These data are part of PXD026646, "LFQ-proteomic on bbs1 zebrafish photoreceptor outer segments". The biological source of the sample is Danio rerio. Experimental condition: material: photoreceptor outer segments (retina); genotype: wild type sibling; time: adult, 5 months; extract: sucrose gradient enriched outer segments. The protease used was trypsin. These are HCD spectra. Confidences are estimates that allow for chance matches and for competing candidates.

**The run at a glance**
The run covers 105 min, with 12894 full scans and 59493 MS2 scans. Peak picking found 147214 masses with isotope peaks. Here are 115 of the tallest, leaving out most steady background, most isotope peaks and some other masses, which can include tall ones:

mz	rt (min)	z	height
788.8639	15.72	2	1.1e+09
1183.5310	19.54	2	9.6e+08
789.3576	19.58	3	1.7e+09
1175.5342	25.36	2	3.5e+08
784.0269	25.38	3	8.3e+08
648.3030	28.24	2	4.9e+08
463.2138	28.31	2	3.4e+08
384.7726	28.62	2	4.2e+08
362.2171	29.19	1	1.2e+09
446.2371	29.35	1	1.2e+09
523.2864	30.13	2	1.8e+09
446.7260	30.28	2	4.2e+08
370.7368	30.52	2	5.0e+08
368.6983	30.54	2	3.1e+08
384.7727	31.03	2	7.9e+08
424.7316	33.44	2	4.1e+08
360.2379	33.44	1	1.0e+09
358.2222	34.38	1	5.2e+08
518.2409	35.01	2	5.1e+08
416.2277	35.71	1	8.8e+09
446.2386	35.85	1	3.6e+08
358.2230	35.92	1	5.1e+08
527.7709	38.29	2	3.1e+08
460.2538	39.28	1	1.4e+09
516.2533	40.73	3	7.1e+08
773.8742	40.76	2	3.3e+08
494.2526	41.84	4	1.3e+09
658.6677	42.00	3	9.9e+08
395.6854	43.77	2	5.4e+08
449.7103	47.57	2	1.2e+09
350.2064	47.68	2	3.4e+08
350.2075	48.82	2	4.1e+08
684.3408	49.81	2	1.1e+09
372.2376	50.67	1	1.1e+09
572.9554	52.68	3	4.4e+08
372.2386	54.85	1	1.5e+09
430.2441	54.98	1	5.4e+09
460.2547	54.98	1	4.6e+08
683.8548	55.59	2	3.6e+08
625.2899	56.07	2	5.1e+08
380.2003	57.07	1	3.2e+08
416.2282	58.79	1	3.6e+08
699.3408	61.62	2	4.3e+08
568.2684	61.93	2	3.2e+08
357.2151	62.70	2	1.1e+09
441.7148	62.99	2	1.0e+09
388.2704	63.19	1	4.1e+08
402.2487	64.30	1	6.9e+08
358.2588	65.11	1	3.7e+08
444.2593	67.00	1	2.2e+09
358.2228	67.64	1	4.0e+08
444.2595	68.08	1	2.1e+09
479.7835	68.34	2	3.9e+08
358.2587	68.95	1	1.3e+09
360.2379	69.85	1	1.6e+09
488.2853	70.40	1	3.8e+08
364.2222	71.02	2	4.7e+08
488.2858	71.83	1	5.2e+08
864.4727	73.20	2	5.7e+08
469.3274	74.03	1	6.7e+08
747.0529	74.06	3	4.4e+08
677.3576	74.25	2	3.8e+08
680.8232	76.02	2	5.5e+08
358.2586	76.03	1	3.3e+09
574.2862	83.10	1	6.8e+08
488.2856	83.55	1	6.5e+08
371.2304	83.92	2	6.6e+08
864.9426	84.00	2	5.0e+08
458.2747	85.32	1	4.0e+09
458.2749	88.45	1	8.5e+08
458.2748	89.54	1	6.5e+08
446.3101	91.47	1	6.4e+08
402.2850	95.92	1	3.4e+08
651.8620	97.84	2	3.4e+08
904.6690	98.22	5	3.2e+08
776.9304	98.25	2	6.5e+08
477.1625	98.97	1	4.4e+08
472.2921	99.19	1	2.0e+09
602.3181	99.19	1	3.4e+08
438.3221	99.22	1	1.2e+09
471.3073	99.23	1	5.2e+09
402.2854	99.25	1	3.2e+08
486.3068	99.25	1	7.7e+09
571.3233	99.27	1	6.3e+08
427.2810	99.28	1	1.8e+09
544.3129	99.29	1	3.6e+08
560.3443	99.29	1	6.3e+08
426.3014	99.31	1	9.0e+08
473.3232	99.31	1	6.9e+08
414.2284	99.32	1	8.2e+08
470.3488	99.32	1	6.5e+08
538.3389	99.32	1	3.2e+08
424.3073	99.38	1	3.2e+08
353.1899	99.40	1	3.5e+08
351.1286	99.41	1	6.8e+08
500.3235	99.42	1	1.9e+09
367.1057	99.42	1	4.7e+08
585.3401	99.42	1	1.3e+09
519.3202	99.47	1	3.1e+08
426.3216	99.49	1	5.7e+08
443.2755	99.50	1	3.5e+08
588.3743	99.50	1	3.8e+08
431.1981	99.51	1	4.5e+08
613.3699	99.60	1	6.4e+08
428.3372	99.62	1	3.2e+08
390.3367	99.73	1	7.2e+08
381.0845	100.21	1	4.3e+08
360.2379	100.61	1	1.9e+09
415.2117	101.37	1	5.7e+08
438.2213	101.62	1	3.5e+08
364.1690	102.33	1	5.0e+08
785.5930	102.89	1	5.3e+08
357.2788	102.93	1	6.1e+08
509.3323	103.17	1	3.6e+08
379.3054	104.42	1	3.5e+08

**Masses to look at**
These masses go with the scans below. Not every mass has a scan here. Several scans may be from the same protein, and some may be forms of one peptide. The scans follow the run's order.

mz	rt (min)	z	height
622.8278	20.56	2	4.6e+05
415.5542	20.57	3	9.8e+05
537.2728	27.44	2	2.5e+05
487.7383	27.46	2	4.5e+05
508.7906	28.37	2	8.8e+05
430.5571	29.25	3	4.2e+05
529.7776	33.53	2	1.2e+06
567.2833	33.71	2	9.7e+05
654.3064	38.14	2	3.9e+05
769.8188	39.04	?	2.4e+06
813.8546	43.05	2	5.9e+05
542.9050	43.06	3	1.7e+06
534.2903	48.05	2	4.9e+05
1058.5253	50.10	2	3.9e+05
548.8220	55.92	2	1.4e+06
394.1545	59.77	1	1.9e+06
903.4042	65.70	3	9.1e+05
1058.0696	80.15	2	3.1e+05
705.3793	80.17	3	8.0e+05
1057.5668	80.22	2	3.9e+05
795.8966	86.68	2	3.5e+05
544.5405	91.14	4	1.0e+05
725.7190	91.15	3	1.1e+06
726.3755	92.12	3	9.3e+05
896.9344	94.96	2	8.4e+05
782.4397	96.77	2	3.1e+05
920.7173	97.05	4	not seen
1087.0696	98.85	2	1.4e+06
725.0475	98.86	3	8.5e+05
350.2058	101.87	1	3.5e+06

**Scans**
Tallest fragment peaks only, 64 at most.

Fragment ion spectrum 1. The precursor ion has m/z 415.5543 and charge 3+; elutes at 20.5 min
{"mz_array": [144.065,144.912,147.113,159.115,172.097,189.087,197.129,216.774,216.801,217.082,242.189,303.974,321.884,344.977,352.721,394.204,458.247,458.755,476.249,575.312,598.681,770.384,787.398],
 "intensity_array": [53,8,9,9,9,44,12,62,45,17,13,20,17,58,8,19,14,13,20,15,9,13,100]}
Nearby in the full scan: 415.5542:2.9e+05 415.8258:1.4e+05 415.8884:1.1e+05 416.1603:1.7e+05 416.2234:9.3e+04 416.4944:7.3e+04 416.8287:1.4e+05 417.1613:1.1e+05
Hits:
1. DTIKPDVNQSK (prob. 0.99)
Fragment assignments: [(147.113, "y1"), (476.249, "y4"), (575.312, "y5"), (787.398, "y7"), (394.204, "y7²⁺"), (458.247, "y8²⁺"), (217.082, "b2"), (189.087, "a2"), (242.189, "internal IK")]

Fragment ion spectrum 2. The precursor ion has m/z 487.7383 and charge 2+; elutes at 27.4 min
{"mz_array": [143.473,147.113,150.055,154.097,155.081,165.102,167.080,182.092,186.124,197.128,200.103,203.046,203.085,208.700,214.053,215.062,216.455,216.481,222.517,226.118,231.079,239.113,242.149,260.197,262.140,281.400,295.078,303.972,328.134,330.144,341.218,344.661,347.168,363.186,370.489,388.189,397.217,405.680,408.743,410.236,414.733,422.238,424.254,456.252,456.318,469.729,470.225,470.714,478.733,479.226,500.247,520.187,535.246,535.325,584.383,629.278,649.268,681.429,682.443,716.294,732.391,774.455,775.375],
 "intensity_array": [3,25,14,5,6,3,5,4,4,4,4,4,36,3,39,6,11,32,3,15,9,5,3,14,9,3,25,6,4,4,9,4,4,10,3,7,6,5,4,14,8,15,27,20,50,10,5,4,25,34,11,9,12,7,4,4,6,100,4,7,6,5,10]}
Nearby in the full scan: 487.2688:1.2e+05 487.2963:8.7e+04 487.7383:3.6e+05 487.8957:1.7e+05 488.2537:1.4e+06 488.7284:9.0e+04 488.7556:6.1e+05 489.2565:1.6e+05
Hits:
1. QAFQHTDK (prob. 0.98)
Fragment assignments: [(147.113, "y1"), (262.140, "y2"), (363.186, "y3"), (500.247, "y4"), (775.375, "y6"), (388.189, "y6²⁺"), (200.103, "b2"), (347.168, "b3"), (182.092, "b2-H2O"), (330.144, "b3-NH3"), (405.680, "b7-H2O²⁺"), (478.733, "precursor-H2O²⁺"), (479.226, "precursor-NH3²⁺")]

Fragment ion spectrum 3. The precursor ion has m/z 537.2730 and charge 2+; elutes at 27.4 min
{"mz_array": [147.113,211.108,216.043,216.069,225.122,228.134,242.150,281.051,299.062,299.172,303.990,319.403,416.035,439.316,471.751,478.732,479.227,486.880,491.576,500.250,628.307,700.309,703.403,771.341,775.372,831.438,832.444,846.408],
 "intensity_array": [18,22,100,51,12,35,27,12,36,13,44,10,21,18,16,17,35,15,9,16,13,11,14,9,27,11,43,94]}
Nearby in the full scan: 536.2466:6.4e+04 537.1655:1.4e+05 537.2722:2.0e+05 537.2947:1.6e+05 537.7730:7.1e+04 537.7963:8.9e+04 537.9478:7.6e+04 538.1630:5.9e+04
Against scan 2, this peptide measures about 99.07 Da heavier. The two peak together, so the shorter may have broken off the longer in the ion source. Recurring here: scan 2's y1, y4 and y6. Shifted by that mass: that scan's b2 to 299.172 (b3 here).
Hits:
1. VQAFQHTDK (prob. 0.99)
Fragment assignments: [(147.113, "y1"), (500.250, "y4"), (628.307, "y5"), (775.372, "y6"), (846.408, "y7"), (228.134, "b2"), (299.172, "b3"), (478.732, "y8-H2O²⁺"), (479.227, "y8-NH3²⁺"), (211.108, "b2-NH3")]

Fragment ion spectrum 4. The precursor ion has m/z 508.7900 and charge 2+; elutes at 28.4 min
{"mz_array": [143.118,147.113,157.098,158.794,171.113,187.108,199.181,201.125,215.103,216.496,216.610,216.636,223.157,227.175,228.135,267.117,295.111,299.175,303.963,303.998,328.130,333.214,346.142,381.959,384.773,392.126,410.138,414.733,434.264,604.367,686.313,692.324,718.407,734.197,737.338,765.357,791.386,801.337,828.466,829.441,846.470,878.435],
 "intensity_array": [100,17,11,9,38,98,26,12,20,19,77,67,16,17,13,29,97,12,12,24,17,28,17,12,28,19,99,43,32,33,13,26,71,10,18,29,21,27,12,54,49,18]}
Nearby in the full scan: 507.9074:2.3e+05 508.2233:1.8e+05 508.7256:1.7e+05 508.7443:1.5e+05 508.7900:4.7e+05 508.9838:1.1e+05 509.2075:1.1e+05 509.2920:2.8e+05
Hits:
1. AVQNGLTSVK (prob. 0.99)
Fragment assignments: [(147.113, "y1"), (333.214, "y3"), (434.264, "y4"), (604.367, "y6"), (718.407, "y7"), (846.470, "y8"), (171.113, "b2"), (299.175, "b3"), (828.466, "y8-H2O"), (829.441, "y8-NH3"), (414.733, "y8-H2O²⁺"), (143.118, "a2")]

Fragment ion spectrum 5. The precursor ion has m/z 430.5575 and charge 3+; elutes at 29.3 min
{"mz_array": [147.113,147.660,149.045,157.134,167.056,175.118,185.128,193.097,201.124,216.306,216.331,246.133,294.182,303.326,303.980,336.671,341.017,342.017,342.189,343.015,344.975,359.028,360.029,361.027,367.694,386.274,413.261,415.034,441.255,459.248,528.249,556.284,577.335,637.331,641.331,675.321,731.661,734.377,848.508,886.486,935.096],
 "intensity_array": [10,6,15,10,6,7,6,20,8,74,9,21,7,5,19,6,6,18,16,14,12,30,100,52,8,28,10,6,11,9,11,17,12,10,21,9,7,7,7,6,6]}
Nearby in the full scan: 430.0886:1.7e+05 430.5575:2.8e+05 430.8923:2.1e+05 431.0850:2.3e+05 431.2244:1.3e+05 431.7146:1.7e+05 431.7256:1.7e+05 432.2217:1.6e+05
Hits:
1. RGAGVDPSNAAFK (prob. 0.90)
Fragment assignments: [(147.113, "y1"), (294.182, "y2"), (637.331, "y6"), (734.377, "y7"), (367.694, "y7²⁺"), (342.189, "b4"), (441.255, "b5"), (556.284, "b6"), (413.261, "a5")]

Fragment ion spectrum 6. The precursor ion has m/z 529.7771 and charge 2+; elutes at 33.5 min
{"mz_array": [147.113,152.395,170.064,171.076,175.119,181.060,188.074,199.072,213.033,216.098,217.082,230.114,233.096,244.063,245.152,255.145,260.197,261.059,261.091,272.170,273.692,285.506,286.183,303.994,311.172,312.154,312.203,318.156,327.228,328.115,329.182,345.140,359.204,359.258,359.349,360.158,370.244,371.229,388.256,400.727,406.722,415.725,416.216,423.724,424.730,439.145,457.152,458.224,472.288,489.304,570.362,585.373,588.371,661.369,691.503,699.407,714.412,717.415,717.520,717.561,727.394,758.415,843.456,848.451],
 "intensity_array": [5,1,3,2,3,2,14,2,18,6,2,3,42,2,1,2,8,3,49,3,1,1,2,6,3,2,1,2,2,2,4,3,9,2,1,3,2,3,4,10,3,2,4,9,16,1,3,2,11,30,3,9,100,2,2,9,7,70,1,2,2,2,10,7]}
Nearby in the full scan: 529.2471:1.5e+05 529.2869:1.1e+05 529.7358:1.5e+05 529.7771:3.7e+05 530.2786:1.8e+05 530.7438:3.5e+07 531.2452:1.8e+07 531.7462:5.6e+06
Hits:
1. TNEELISPR (prob. 0.90)
Fragment assignments: [(175.119, "y1"), (272.170, "y2"), (359.204, "y3"), (472.288, "y4"), (585.373, "y5"), (714.412, "y6"), (843.456, "y7"), (216.098, "b2"), (345.140, "b3"), (255.145, "y2-NH3"), (199.072, "b2-NH3"), (328.115, "b3-NH3"), (457.152, "b4-NH3")]

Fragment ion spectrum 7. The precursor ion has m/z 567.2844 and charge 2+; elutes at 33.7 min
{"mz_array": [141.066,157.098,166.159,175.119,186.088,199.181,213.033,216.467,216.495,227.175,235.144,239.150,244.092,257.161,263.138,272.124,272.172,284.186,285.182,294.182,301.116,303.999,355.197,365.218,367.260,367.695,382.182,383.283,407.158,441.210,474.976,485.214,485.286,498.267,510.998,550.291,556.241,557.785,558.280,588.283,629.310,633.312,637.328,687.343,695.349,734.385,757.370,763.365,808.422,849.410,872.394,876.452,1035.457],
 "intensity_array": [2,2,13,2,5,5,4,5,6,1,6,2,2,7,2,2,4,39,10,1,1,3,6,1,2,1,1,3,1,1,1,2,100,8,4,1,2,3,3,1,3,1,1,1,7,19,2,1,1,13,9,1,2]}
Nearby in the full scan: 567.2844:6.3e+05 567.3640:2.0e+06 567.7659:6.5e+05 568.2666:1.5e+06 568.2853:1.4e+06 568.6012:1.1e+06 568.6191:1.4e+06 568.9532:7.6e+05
Compared with scan 5, the neutral mass is about 156.10 Da lighter. Shared peaks include scan 5's y2, y6, y7 and y7²⁺. Shifted by that mass: scan 5's b4 to 186.088 (b3 here).
Hits:
1. GAGVDPSNAAFK (prob. 0.90)
Fragment assignments: [(294.182, "y2"), (365.218, "y3"), (550.291, "y5"), (637.328, "y6"), (734.385, "y7"), (367.695, "y7²⁺"), (849.410, "y8"), (186.088, "b3"), (558.280, "precursor-H2O²⁺")]

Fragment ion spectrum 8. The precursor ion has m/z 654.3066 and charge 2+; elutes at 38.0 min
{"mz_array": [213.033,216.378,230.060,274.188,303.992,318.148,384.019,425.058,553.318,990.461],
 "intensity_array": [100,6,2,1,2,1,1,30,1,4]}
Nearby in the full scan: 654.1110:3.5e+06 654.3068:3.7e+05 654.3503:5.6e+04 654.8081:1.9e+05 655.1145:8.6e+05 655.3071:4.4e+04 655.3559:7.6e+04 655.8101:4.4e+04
Hits:
1. AVM(ox)PDGQFGDVR (prob. 0.60)
Fragment assignments: [(274.188, "y2"), (990.461, "y9"), (318.148, "b3")]

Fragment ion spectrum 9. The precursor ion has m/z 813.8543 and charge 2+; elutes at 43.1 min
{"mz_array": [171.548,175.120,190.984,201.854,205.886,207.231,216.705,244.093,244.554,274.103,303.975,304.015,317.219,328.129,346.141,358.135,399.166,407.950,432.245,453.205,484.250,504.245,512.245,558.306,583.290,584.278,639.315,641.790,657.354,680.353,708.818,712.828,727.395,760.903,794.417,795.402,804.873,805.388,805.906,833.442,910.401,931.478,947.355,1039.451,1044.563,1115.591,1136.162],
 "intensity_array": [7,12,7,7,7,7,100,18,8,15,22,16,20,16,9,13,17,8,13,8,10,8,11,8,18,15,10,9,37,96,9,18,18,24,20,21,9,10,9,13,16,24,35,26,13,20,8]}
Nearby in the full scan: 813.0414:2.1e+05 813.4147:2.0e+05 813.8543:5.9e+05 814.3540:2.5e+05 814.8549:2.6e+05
Hits:
1. SDAADKEDDPNFFR (prob. 0.99)
Fragment assignments: [(175.120, "y1"), (680.353, "y5"), (910.401, "y7"), (1039.451, "y8"), (584.278, "y9²⁺"), (641.790, "y10²⁺"), (712.828, "y12²⁺"), (274.103, "b3"), (947.355, "b9")]

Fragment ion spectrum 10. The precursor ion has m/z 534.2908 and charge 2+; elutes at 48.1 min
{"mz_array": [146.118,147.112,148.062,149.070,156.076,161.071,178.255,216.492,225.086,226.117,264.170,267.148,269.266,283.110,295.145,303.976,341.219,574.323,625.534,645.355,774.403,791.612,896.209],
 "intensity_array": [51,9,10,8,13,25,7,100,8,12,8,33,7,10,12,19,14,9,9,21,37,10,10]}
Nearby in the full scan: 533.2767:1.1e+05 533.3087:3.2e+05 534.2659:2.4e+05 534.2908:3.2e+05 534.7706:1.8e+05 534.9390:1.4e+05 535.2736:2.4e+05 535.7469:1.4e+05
Hits: no confident match

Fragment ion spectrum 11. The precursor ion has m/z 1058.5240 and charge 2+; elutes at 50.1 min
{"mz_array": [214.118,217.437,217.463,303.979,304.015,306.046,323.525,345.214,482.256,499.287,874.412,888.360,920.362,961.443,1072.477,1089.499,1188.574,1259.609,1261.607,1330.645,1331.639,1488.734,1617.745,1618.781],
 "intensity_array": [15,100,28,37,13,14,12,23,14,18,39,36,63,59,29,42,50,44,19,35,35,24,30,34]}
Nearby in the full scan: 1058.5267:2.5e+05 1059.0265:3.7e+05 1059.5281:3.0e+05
Hits:
1. SVVNVESAAAVQSPDTESPTK (prob. 0.90)
Fragment assignments: [(345.214, "y3"), (874.412, "y8"), (961.443, "y9"), (1089.499, "y10"), (1188.574, "y11"), (1259.609, "y12"), (1330.645, "y13"), (1488.734, "y15"), (1617.745, "y16"), (499.287, "b5"), (1072.477, "y10-NH3"), (482.256, "b5-NH3"), (214.118, "internal VN"), (1331.639, "y13+i")]

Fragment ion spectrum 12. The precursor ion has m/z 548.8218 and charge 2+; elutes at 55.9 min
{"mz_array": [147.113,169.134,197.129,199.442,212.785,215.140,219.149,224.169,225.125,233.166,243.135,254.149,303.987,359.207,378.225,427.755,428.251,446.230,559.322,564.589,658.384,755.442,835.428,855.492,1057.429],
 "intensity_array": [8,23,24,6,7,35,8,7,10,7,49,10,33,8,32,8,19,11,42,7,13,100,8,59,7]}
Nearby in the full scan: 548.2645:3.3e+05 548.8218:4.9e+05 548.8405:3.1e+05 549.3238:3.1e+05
Hits:
1. EIVPVTVPSR (prob. 0.99)
Fragment assignments: [(359.207, "y3"), (559.322, "y5"), (658.384, "y6"), (755.442, "y7"), (378.225, "y7²⁺"), (427.755, "y8²⁺"), (243.135, "b2"), (225.125, "b2-H2O"), (215.140, "a2"), (169.134, "internal VP-CO"), (197.129, "internal VP")]

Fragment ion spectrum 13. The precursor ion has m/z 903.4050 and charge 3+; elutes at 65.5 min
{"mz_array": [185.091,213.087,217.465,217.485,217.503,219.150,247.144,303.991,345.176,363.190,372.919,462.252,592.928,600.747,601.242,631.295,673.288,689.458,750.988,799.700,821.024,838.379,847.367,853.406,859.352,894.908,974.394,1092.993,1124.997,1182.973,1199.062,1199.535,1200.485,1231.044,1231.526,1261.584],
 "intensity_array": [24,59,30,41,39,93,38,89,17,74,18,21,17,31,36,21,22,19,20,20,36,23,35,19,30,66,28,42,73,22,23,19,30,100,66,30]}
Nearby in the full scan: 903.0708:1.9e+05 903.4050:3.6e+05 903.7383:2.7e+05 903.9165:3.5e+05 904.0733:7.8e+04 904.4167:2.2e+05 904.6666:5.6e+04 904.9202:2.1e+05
Hits:
1. FVPDPSLLDHGQSNPEDADM(ox)YSTR selected as M+1 (prob. 0.90)
Fragment assignments: [(673.288, "y5"), (859.352, "y7"), (974.394, "y8"), (1200.485, "y10"), (600.747, "y10²⁺"), (1124.997, "y20²⁺"), (1231.044, "y22²⁺"), (821.024, "y22³⁺"), (247.144, "b2"), (1092.993, "y20-CH4SO²⁺"), (219.150, "a2")]

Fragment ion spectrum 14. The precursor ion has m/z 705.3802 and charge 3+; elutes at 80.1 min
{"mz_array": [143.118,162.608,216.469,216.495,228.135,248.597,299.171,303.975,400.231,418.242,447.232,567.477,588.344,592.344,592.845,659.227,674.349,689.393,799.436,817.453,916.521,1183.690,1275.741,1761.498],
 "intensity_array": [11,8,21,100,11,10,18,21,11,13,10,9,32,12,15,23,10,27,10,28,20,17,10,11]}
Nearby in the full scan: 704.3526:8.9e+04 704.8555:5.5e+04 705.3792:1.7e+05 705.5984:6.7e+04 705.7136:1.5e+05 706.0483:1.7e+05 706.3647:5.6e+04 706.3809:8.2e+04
Hits:
1. AVQFVEEQPGLVQTGLGSVR (prob. 0.90)
Fragment assignments: [(418.242, "y4"), (588.344, "y6"), (689.393, "y7"), (817.453, "y8"), (916.521, "y9"), (1183.690, "y12"), (592.344, "y12²⁺"), (299.171, "b3"), (674.349, "b6"), (400.231, "y4-H2O"), (799.436, "y8-H2O"), (143.118, "a2"), (228.135, "internal VQ"), (592.845, "y12²⁺+i")]

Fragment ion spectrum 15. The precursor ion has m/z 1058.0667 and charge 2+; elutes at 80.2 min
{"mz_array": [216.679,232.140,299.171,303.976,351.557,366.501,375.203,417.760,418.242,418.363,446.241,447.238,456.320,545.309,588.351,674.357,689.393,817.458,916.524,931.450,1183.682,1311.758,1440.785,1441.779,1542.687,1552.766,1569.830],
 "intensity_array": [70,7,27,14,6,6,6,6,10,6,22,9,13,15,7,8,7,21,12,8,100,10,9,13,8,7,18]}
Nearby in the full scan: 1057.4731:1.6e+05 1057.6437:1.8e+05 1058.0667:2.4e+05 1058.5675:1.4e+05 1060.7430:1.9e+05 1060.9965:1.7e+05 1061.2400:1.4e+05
Hits:
1. AVQFVEEQPGLVQTGLGSVR selected as M+1 (prob. 0.99)
Fragment assignments: [(418.242, "y4"), (588.351, "y6"), (689.393, "y7"), (817.458, "y8"), (916.524, "y9"), (1183.682, "y12"), (1311.758, "y13"), (1440.785, "y14"), (1569.830, "y15"), (299.171, "b3"), (446.241, "b4"), (545.309, "b5"), (674.357, "b6"), (931.450, "b8"), (375.203, "internal VQF"), (1441.779, "y14+i")]

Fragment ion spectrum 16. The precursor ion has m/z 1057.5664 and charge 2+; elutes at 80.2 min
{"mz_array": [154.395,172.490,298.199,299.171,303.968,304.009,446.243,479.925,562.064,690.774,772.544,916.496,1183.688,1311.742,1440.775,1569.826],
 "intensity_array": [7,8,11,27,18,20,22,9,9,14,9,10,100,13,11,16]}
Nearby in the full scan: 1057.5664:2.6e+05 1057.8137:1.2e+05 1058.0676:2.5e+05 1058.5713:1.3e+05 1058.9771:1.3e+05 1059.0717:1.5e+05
Hits:
1. AVQFVEEQPGLVQTGLGSVR (prob. 0.90)
Fragment assignments: [(1183.688, "y12"), (1311.742, "y13"), (1440.775, "y14"), (1569.826, "y15"), (299.171, "b3"), (446.243, "b4")]

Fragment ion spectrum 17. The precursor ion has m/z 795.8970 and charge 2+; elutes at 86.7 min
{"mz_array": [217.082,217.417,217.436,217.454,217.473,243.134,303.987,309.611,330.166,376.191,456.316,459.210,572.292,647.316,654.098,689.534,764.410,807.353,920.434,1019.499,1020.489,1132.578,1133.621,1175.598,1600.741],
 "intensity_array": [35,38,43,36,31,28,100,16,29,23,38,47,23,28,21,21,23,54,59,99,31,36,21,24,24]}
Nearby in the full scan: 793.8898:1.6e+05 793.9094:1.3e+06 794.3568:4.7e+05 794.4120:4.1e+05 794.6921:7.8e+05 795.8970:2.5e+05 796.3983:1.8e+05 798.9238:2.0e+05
Hits:
1. SELEIVLC(cam)RDPM(ox)L (prob. 0.99)
Fragment assignments: [(376.191, "y3"), (647.316, "y5"), (807.353, "y6"), (920.434, "y7"), (1019.499, "y8"), (1132.578, "y9"), (217.082, "b2"), (330.166, "b3"), (459.210, "b4"), (572.292, "b5"), (243.134, "internal EL")]

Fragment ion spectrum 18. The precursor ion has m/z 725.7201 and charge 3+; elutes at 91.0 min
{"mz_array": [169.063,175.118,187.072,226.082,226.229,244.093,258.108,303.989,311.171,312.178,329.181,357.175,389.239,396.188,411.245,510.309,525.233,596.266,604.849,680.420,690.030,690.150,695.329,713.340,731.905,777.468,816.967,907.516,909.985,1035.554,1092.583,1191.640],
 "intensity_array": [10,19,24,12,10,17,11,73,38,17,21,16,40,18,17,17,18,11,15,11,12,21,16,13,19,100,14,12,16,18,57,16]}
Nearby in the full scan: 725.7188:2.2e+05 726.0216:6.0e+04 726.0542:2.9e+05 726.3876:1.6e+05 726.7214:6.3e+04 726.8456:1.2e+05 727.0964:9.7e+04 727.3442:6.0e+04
Hits:
1. EGGLGEAVLSAVGEEPGIVVHR (prob. 0.99)
Fragment assignments: [(175.118, "y1"), (312.178, "y2"), (411.245, "y3"), (510.309, "y4"), (680.420, "y6"), (777.468, "y7"), (389.239, "y7²⁺"), (1035.554, "y9"), (1092.583, "y10"), (1191.640, "y11"), (731.905, "y14²⁺"), (816.967, "y16²⁺"), (909.985, "y18²⁺"), (187.072, "b2"), (244.093, "b3"), (357.175, "b4"), (713.340, "b8"), (169.063, "b2-H2O"), (226.082, "b3-H2O"), (396.188, "b5-H2O"), (525.233, "b6-H2O"), (596.266, "b7-H2O"), (695.329, "b8-H2O"), (329.181, "a4"), (258.108, "internal GEA")]

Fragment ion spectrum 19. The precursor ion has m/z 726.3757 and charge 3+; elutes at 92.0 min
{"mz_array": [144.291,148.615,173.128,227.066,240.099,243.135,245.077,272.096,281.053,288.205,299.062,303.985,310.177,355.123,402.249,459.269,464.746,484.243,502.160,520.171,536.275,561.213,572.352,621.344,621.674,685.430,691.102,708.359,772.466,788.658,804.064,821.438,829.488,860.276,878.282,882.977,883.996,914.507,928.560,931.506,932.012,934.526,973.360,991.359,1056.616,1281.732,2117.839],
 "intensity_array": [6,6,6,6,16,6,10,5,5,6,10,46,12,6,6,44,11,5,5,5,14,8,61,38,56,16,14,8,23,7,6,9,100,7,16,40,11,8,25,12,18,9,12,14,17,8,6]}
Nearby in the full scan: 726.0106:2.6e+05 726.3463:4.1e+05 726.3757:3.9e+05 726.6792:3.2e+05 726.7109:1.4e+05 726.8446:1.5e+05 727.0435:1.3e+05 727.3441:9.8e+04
Hits:
1. EDAPPADLSPIHLLTAPEYK (prob. 0.90)
Fragment assignments: [(310.177, "y2"), (536.275, "y4"), (708.359, "y6"), (821.438, "y7"), (934.526, "y8"), (1281.732, "y11"), (882.977, "y16²⁺"), (931.506, "y17²⁺"), (621.344, "y17³⁺"), (245.077, "b2"), (227.066, "b2-H2O"), (621.674, "y17³⁺+i"), (932.012, "y17²⁺+i")]

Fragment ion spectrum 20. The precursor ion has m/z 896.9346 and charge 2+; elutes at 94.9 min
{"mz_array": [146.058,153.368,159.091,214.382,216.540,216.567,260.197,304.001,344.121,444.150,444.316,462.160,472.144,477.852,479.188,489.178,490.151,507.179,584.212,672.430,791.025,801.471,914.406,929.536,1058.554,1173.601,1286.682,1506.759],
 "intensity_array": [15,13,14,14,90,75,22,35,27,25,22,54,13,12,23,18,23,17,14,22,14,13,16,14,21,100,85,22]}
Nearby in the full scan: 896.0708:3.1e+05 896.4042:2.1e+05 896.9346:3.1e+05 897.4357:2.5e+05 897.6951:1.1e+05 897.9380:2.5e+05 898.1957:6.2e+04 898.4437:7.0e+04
Hits:
1. DGNGYIDEQELDALLK (prob. 0.99)
Fragment assignments: [(260.197, "y2"), (444.316, "y4"), (672.430, "y6"), (801.471, "y7"), (929.536, "y8"), (1058.554, "y9"), (1173.601, "y10"), (1286.682, "y11"), (1506.759, "y13"), (344.121, "b4"), (507.179, "b5"), (489.178, "b5-H2O"), (490.151, "b5-NH3"), (479.188, "a5")]

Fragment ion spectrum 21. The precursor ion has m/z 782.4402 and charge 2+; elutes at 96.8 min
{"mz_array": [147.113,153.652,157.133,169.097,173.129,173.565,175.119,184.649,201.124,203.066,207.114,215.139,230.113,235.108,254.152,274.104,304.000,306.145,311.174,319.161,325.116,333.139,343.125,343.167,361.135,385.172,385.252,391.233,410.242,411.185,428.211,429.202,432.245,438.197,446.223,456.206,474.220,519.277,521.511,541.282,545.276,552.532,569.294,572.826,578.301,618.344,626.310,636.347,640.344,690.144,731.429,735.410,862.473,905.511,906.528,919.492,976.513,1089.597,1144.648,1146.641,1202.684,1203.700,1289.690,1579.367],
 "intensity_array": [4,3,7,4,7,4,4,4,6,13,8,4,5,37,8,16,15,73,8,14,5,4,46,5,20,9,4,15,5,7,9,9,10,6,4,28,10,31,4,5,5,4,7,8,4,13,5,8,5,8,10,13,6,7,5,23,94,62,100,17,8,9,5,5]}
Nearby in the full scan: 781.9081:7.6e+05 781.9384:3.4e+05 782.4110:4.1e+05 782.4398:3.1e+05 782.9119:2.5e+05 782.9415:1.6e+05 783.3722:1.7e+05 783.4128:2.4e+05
Hits:
1. YAAIPAAAVVGLGSFR selected as M+1 (prob. 0.85)
Fragment assignments: [(175.119, "y1"), (636.347, "y6"), (735.410, "y7"), (1144.648, "y12"), (572.826, "y12²⁺"), (235.108, "b2"), (306.145, "b3"), (640.344, "b7-H2O"), (207.114, "a2"), (311.174, "internal PAAA"), (410.242, "internal PAAAV")]

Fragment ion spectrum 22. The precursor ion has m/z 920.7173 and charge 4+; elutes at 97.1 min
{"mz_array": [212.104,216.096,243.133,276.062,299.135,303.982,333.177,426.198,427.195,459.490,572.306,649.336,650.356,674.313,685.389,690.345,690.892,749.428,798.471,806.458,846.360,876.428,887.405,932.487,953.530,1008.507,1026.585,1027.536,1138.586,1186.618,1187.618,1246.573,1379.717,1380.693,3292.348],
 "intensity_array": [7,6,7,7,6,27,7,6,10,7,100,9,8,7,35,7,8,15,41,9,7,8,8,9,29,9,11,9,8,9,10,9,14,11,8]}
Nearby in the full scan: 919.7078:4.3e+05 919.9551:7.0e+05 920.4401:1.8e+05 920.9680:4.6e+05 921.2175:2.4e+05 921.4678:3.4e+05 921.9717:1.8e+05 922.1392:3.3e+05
Hits:
1. LQHGTIVGFPNSQPYEGNILEAQC(cam)DILIPAAGEK (prob. 0.90)
Fragment assignments: [(333.177, "y3"), (572.306, "y6"), (685.389, "y7"), (798.471, "y8"), (1026.585, "y10"), (1186.618, "y11"), (650.356, "b6"), (749.428, "b7"), (806.458, "b8"), (953.530, "b9"), (1379.717, "b13"), (690.345, "b13²⁺"), (649.336, "y12-NH3²⁺"), (876.428, "b16-NH3²⁺"), (212.104, "internal PN"), (216.096, "internal SQ"), (243.133, "internal LE"), (299.135, "internal PNS"), (426.198, "internal PAAGE"), (427.195, "internal PNSQ"), (674.313, "internal PYEGNI"), (1187.618, "y11+i")]

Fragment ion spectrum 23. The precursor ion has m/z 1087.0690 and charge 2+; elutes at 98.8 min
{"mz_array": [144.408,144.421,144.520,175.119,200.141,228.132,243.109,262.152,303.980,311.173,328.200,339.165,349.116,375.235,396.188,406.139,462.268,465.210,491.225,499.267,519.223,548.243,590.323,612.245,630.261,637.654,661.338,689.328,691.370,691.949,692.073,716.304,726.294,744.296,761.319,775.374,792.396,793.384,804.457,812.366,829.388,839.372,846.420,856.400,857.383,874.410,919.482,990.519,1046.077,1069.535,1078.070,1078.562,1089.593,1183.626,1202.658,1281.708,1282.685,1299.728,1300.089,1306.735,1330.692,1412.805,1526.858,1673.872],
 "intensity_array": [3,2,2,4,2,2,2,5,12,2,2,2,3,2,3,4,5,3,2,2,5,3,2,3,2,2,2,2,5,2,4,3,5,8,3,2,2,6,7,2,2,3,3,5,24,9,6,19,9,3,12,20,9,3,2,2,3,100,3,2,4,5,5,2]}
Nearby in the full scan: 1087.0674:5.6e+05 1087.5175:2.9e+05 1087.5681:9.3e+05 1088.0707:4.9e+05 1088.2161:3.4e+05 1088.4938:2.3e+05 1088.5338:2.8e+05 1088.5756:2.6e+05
Hits:
1. QGGLGSM(ox)NIPLVADLTQSISR (prob. 0.99)
Fragment assignments: [(175.119, "y1"), (262.152, "y2"), (375.235, "y3"), (462.268, "y4"), (590.323, "y5"), (691.370, "y6"), (804.457, "y7"), (919.482, "y8"), (990.519, "y9"), (1089.593, "y10"), (1202.658, "y11"), (1299.728, "y12"), (1412.805, "y13"), (1526.858, "y14"), (1673.872, "y15"), (243.109, "b3"), (761.319, "b8"), (874.410, "b9"), (1183.626, "b12"), (1281.708, "y12-H2O"), (1282.685, "y12-NH3"), (339.165, "b4-NH3"), (396.188, "b5-NH3"), (630.261, "b7-NH3"), (744.296, "b8-NH3"), (856.400, "b9-H2O"), (857.383, "b9-NH3"), (1078.070, "precursor-H2O²⁺"), (1078.562, "precursor-NH3²⁺"), (200.141, "internal NI-CO"), (228.132, "internal NI"), (349.116, "internal SM(ox)N"), (406.139, "internal GSM(ox)N")]

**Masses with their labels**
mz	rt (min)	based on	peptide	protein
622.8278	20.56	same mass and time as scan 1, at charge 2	DTIKPDVNQSK	prdx1
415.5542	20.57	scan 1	DTIKPDVNQSK	prdx1
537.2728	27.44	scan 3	VQAFQHTDK	prdx2
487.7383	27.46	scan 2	QAFQHTDK	prdx2
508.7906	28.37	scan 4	AVQNGLTSVK	apool
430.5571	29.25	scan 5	RGAGVDPSNAAFK	calb2a
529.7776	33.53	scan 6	TNEELISPR	apool
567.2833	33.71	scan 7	GAGVDPSNAAFK	calb2a
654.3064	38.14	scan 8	AVM(ox)PDGQFGDVR (uncertain)	prdx1, if the peptide is right
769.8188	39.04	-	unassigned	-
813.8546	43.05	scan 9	SDAADKEDDPNFFR	glud1b
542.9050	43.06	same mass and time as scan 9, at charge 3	SDAADKEDDPNFFR	glud1b
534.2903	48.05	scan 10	unassigned	-
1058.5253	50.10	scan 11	SVVNVESAAAVQSPDTESPTK	apool
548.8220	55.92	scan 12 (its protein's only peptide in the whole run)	EIVPVTVPSR	acat2 (rests on one peptide)
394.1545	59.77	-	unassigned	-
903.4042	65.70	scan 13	FVPDPSLLDHGQSNPEDADM(ox)YSTR selected as M+1	apool
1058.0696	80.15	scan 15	AVQFVEEQPGLVQTGLGSVR selected as M+1	apool
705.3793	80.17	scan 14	AVQFVEEQPGLVQTGLGSVR	apool
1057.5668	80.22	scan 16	AVQFVEEQPGLVQTGLGSVR	apool
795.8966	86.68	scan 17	SELEIVLC(cam)RDPM(ox)L	calb2a
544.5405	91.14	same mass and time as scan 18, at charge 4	EGGLGEAVLSAVGEEPGIVVHR	tktb
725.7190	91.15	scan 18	EGGLGEAVLSAVGEEPGIVVHR	tktb
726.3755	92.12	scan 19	EDAPPADLSPIHLLTAPEYK	tktb
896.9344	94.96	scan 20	DGNGYIDEQELDALLK	calb2a
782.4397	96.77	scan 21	YAAIPAAAVVGLGSFR selected as M+1	apool
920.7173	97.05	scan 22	LQHGTIVGFPNSQPYEGNILEAQC(cam)DILIPAAGEK	glud1b
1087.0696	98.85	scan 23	QGGLGSM(ox)NIPLVADLTQSISR	prdx2
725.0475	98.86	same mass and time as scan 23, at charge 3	QGGLGSM(ox)NIPLVADLTQSISR	prdx2
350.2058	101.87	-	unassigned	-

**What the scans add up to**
- Scans 2, 3 and 23: 3 peptides of Peroxiredoxin-1 (prdx2, Q6DGJ6). These scans cover residues 93-113 and 159-167 of its 197 residues.
- Scans 4, 6, 11, 13, 14, 15, 16 and 21: 6 peptides of MICOS complex subunit (apool, Q58EI3). These scans cover residues 8-23, 31-39, 50-69, 78-87, 190-210 and 433-456 of its 457 residues.
- Scans 5, 7, 17 and 20: 4 peptides of Calretinin (calb2a, Q6PC44). These scans cover residues 53-65, 210-225 and 259-271 of its 271 residues.
- Scans 9 and 22: 2 peptides of glutamate dehydrogenase [NAD(P)(+)] (glud1b, Q6P3L9). These scans cover residues 39-52 and 337-370 of its 542 residues.
- Scans 18 and 19: 2 peptides of transketolase (tktb, Q6PHI8). These scans cover residues 294-313 and 568-589 of its 625 residues.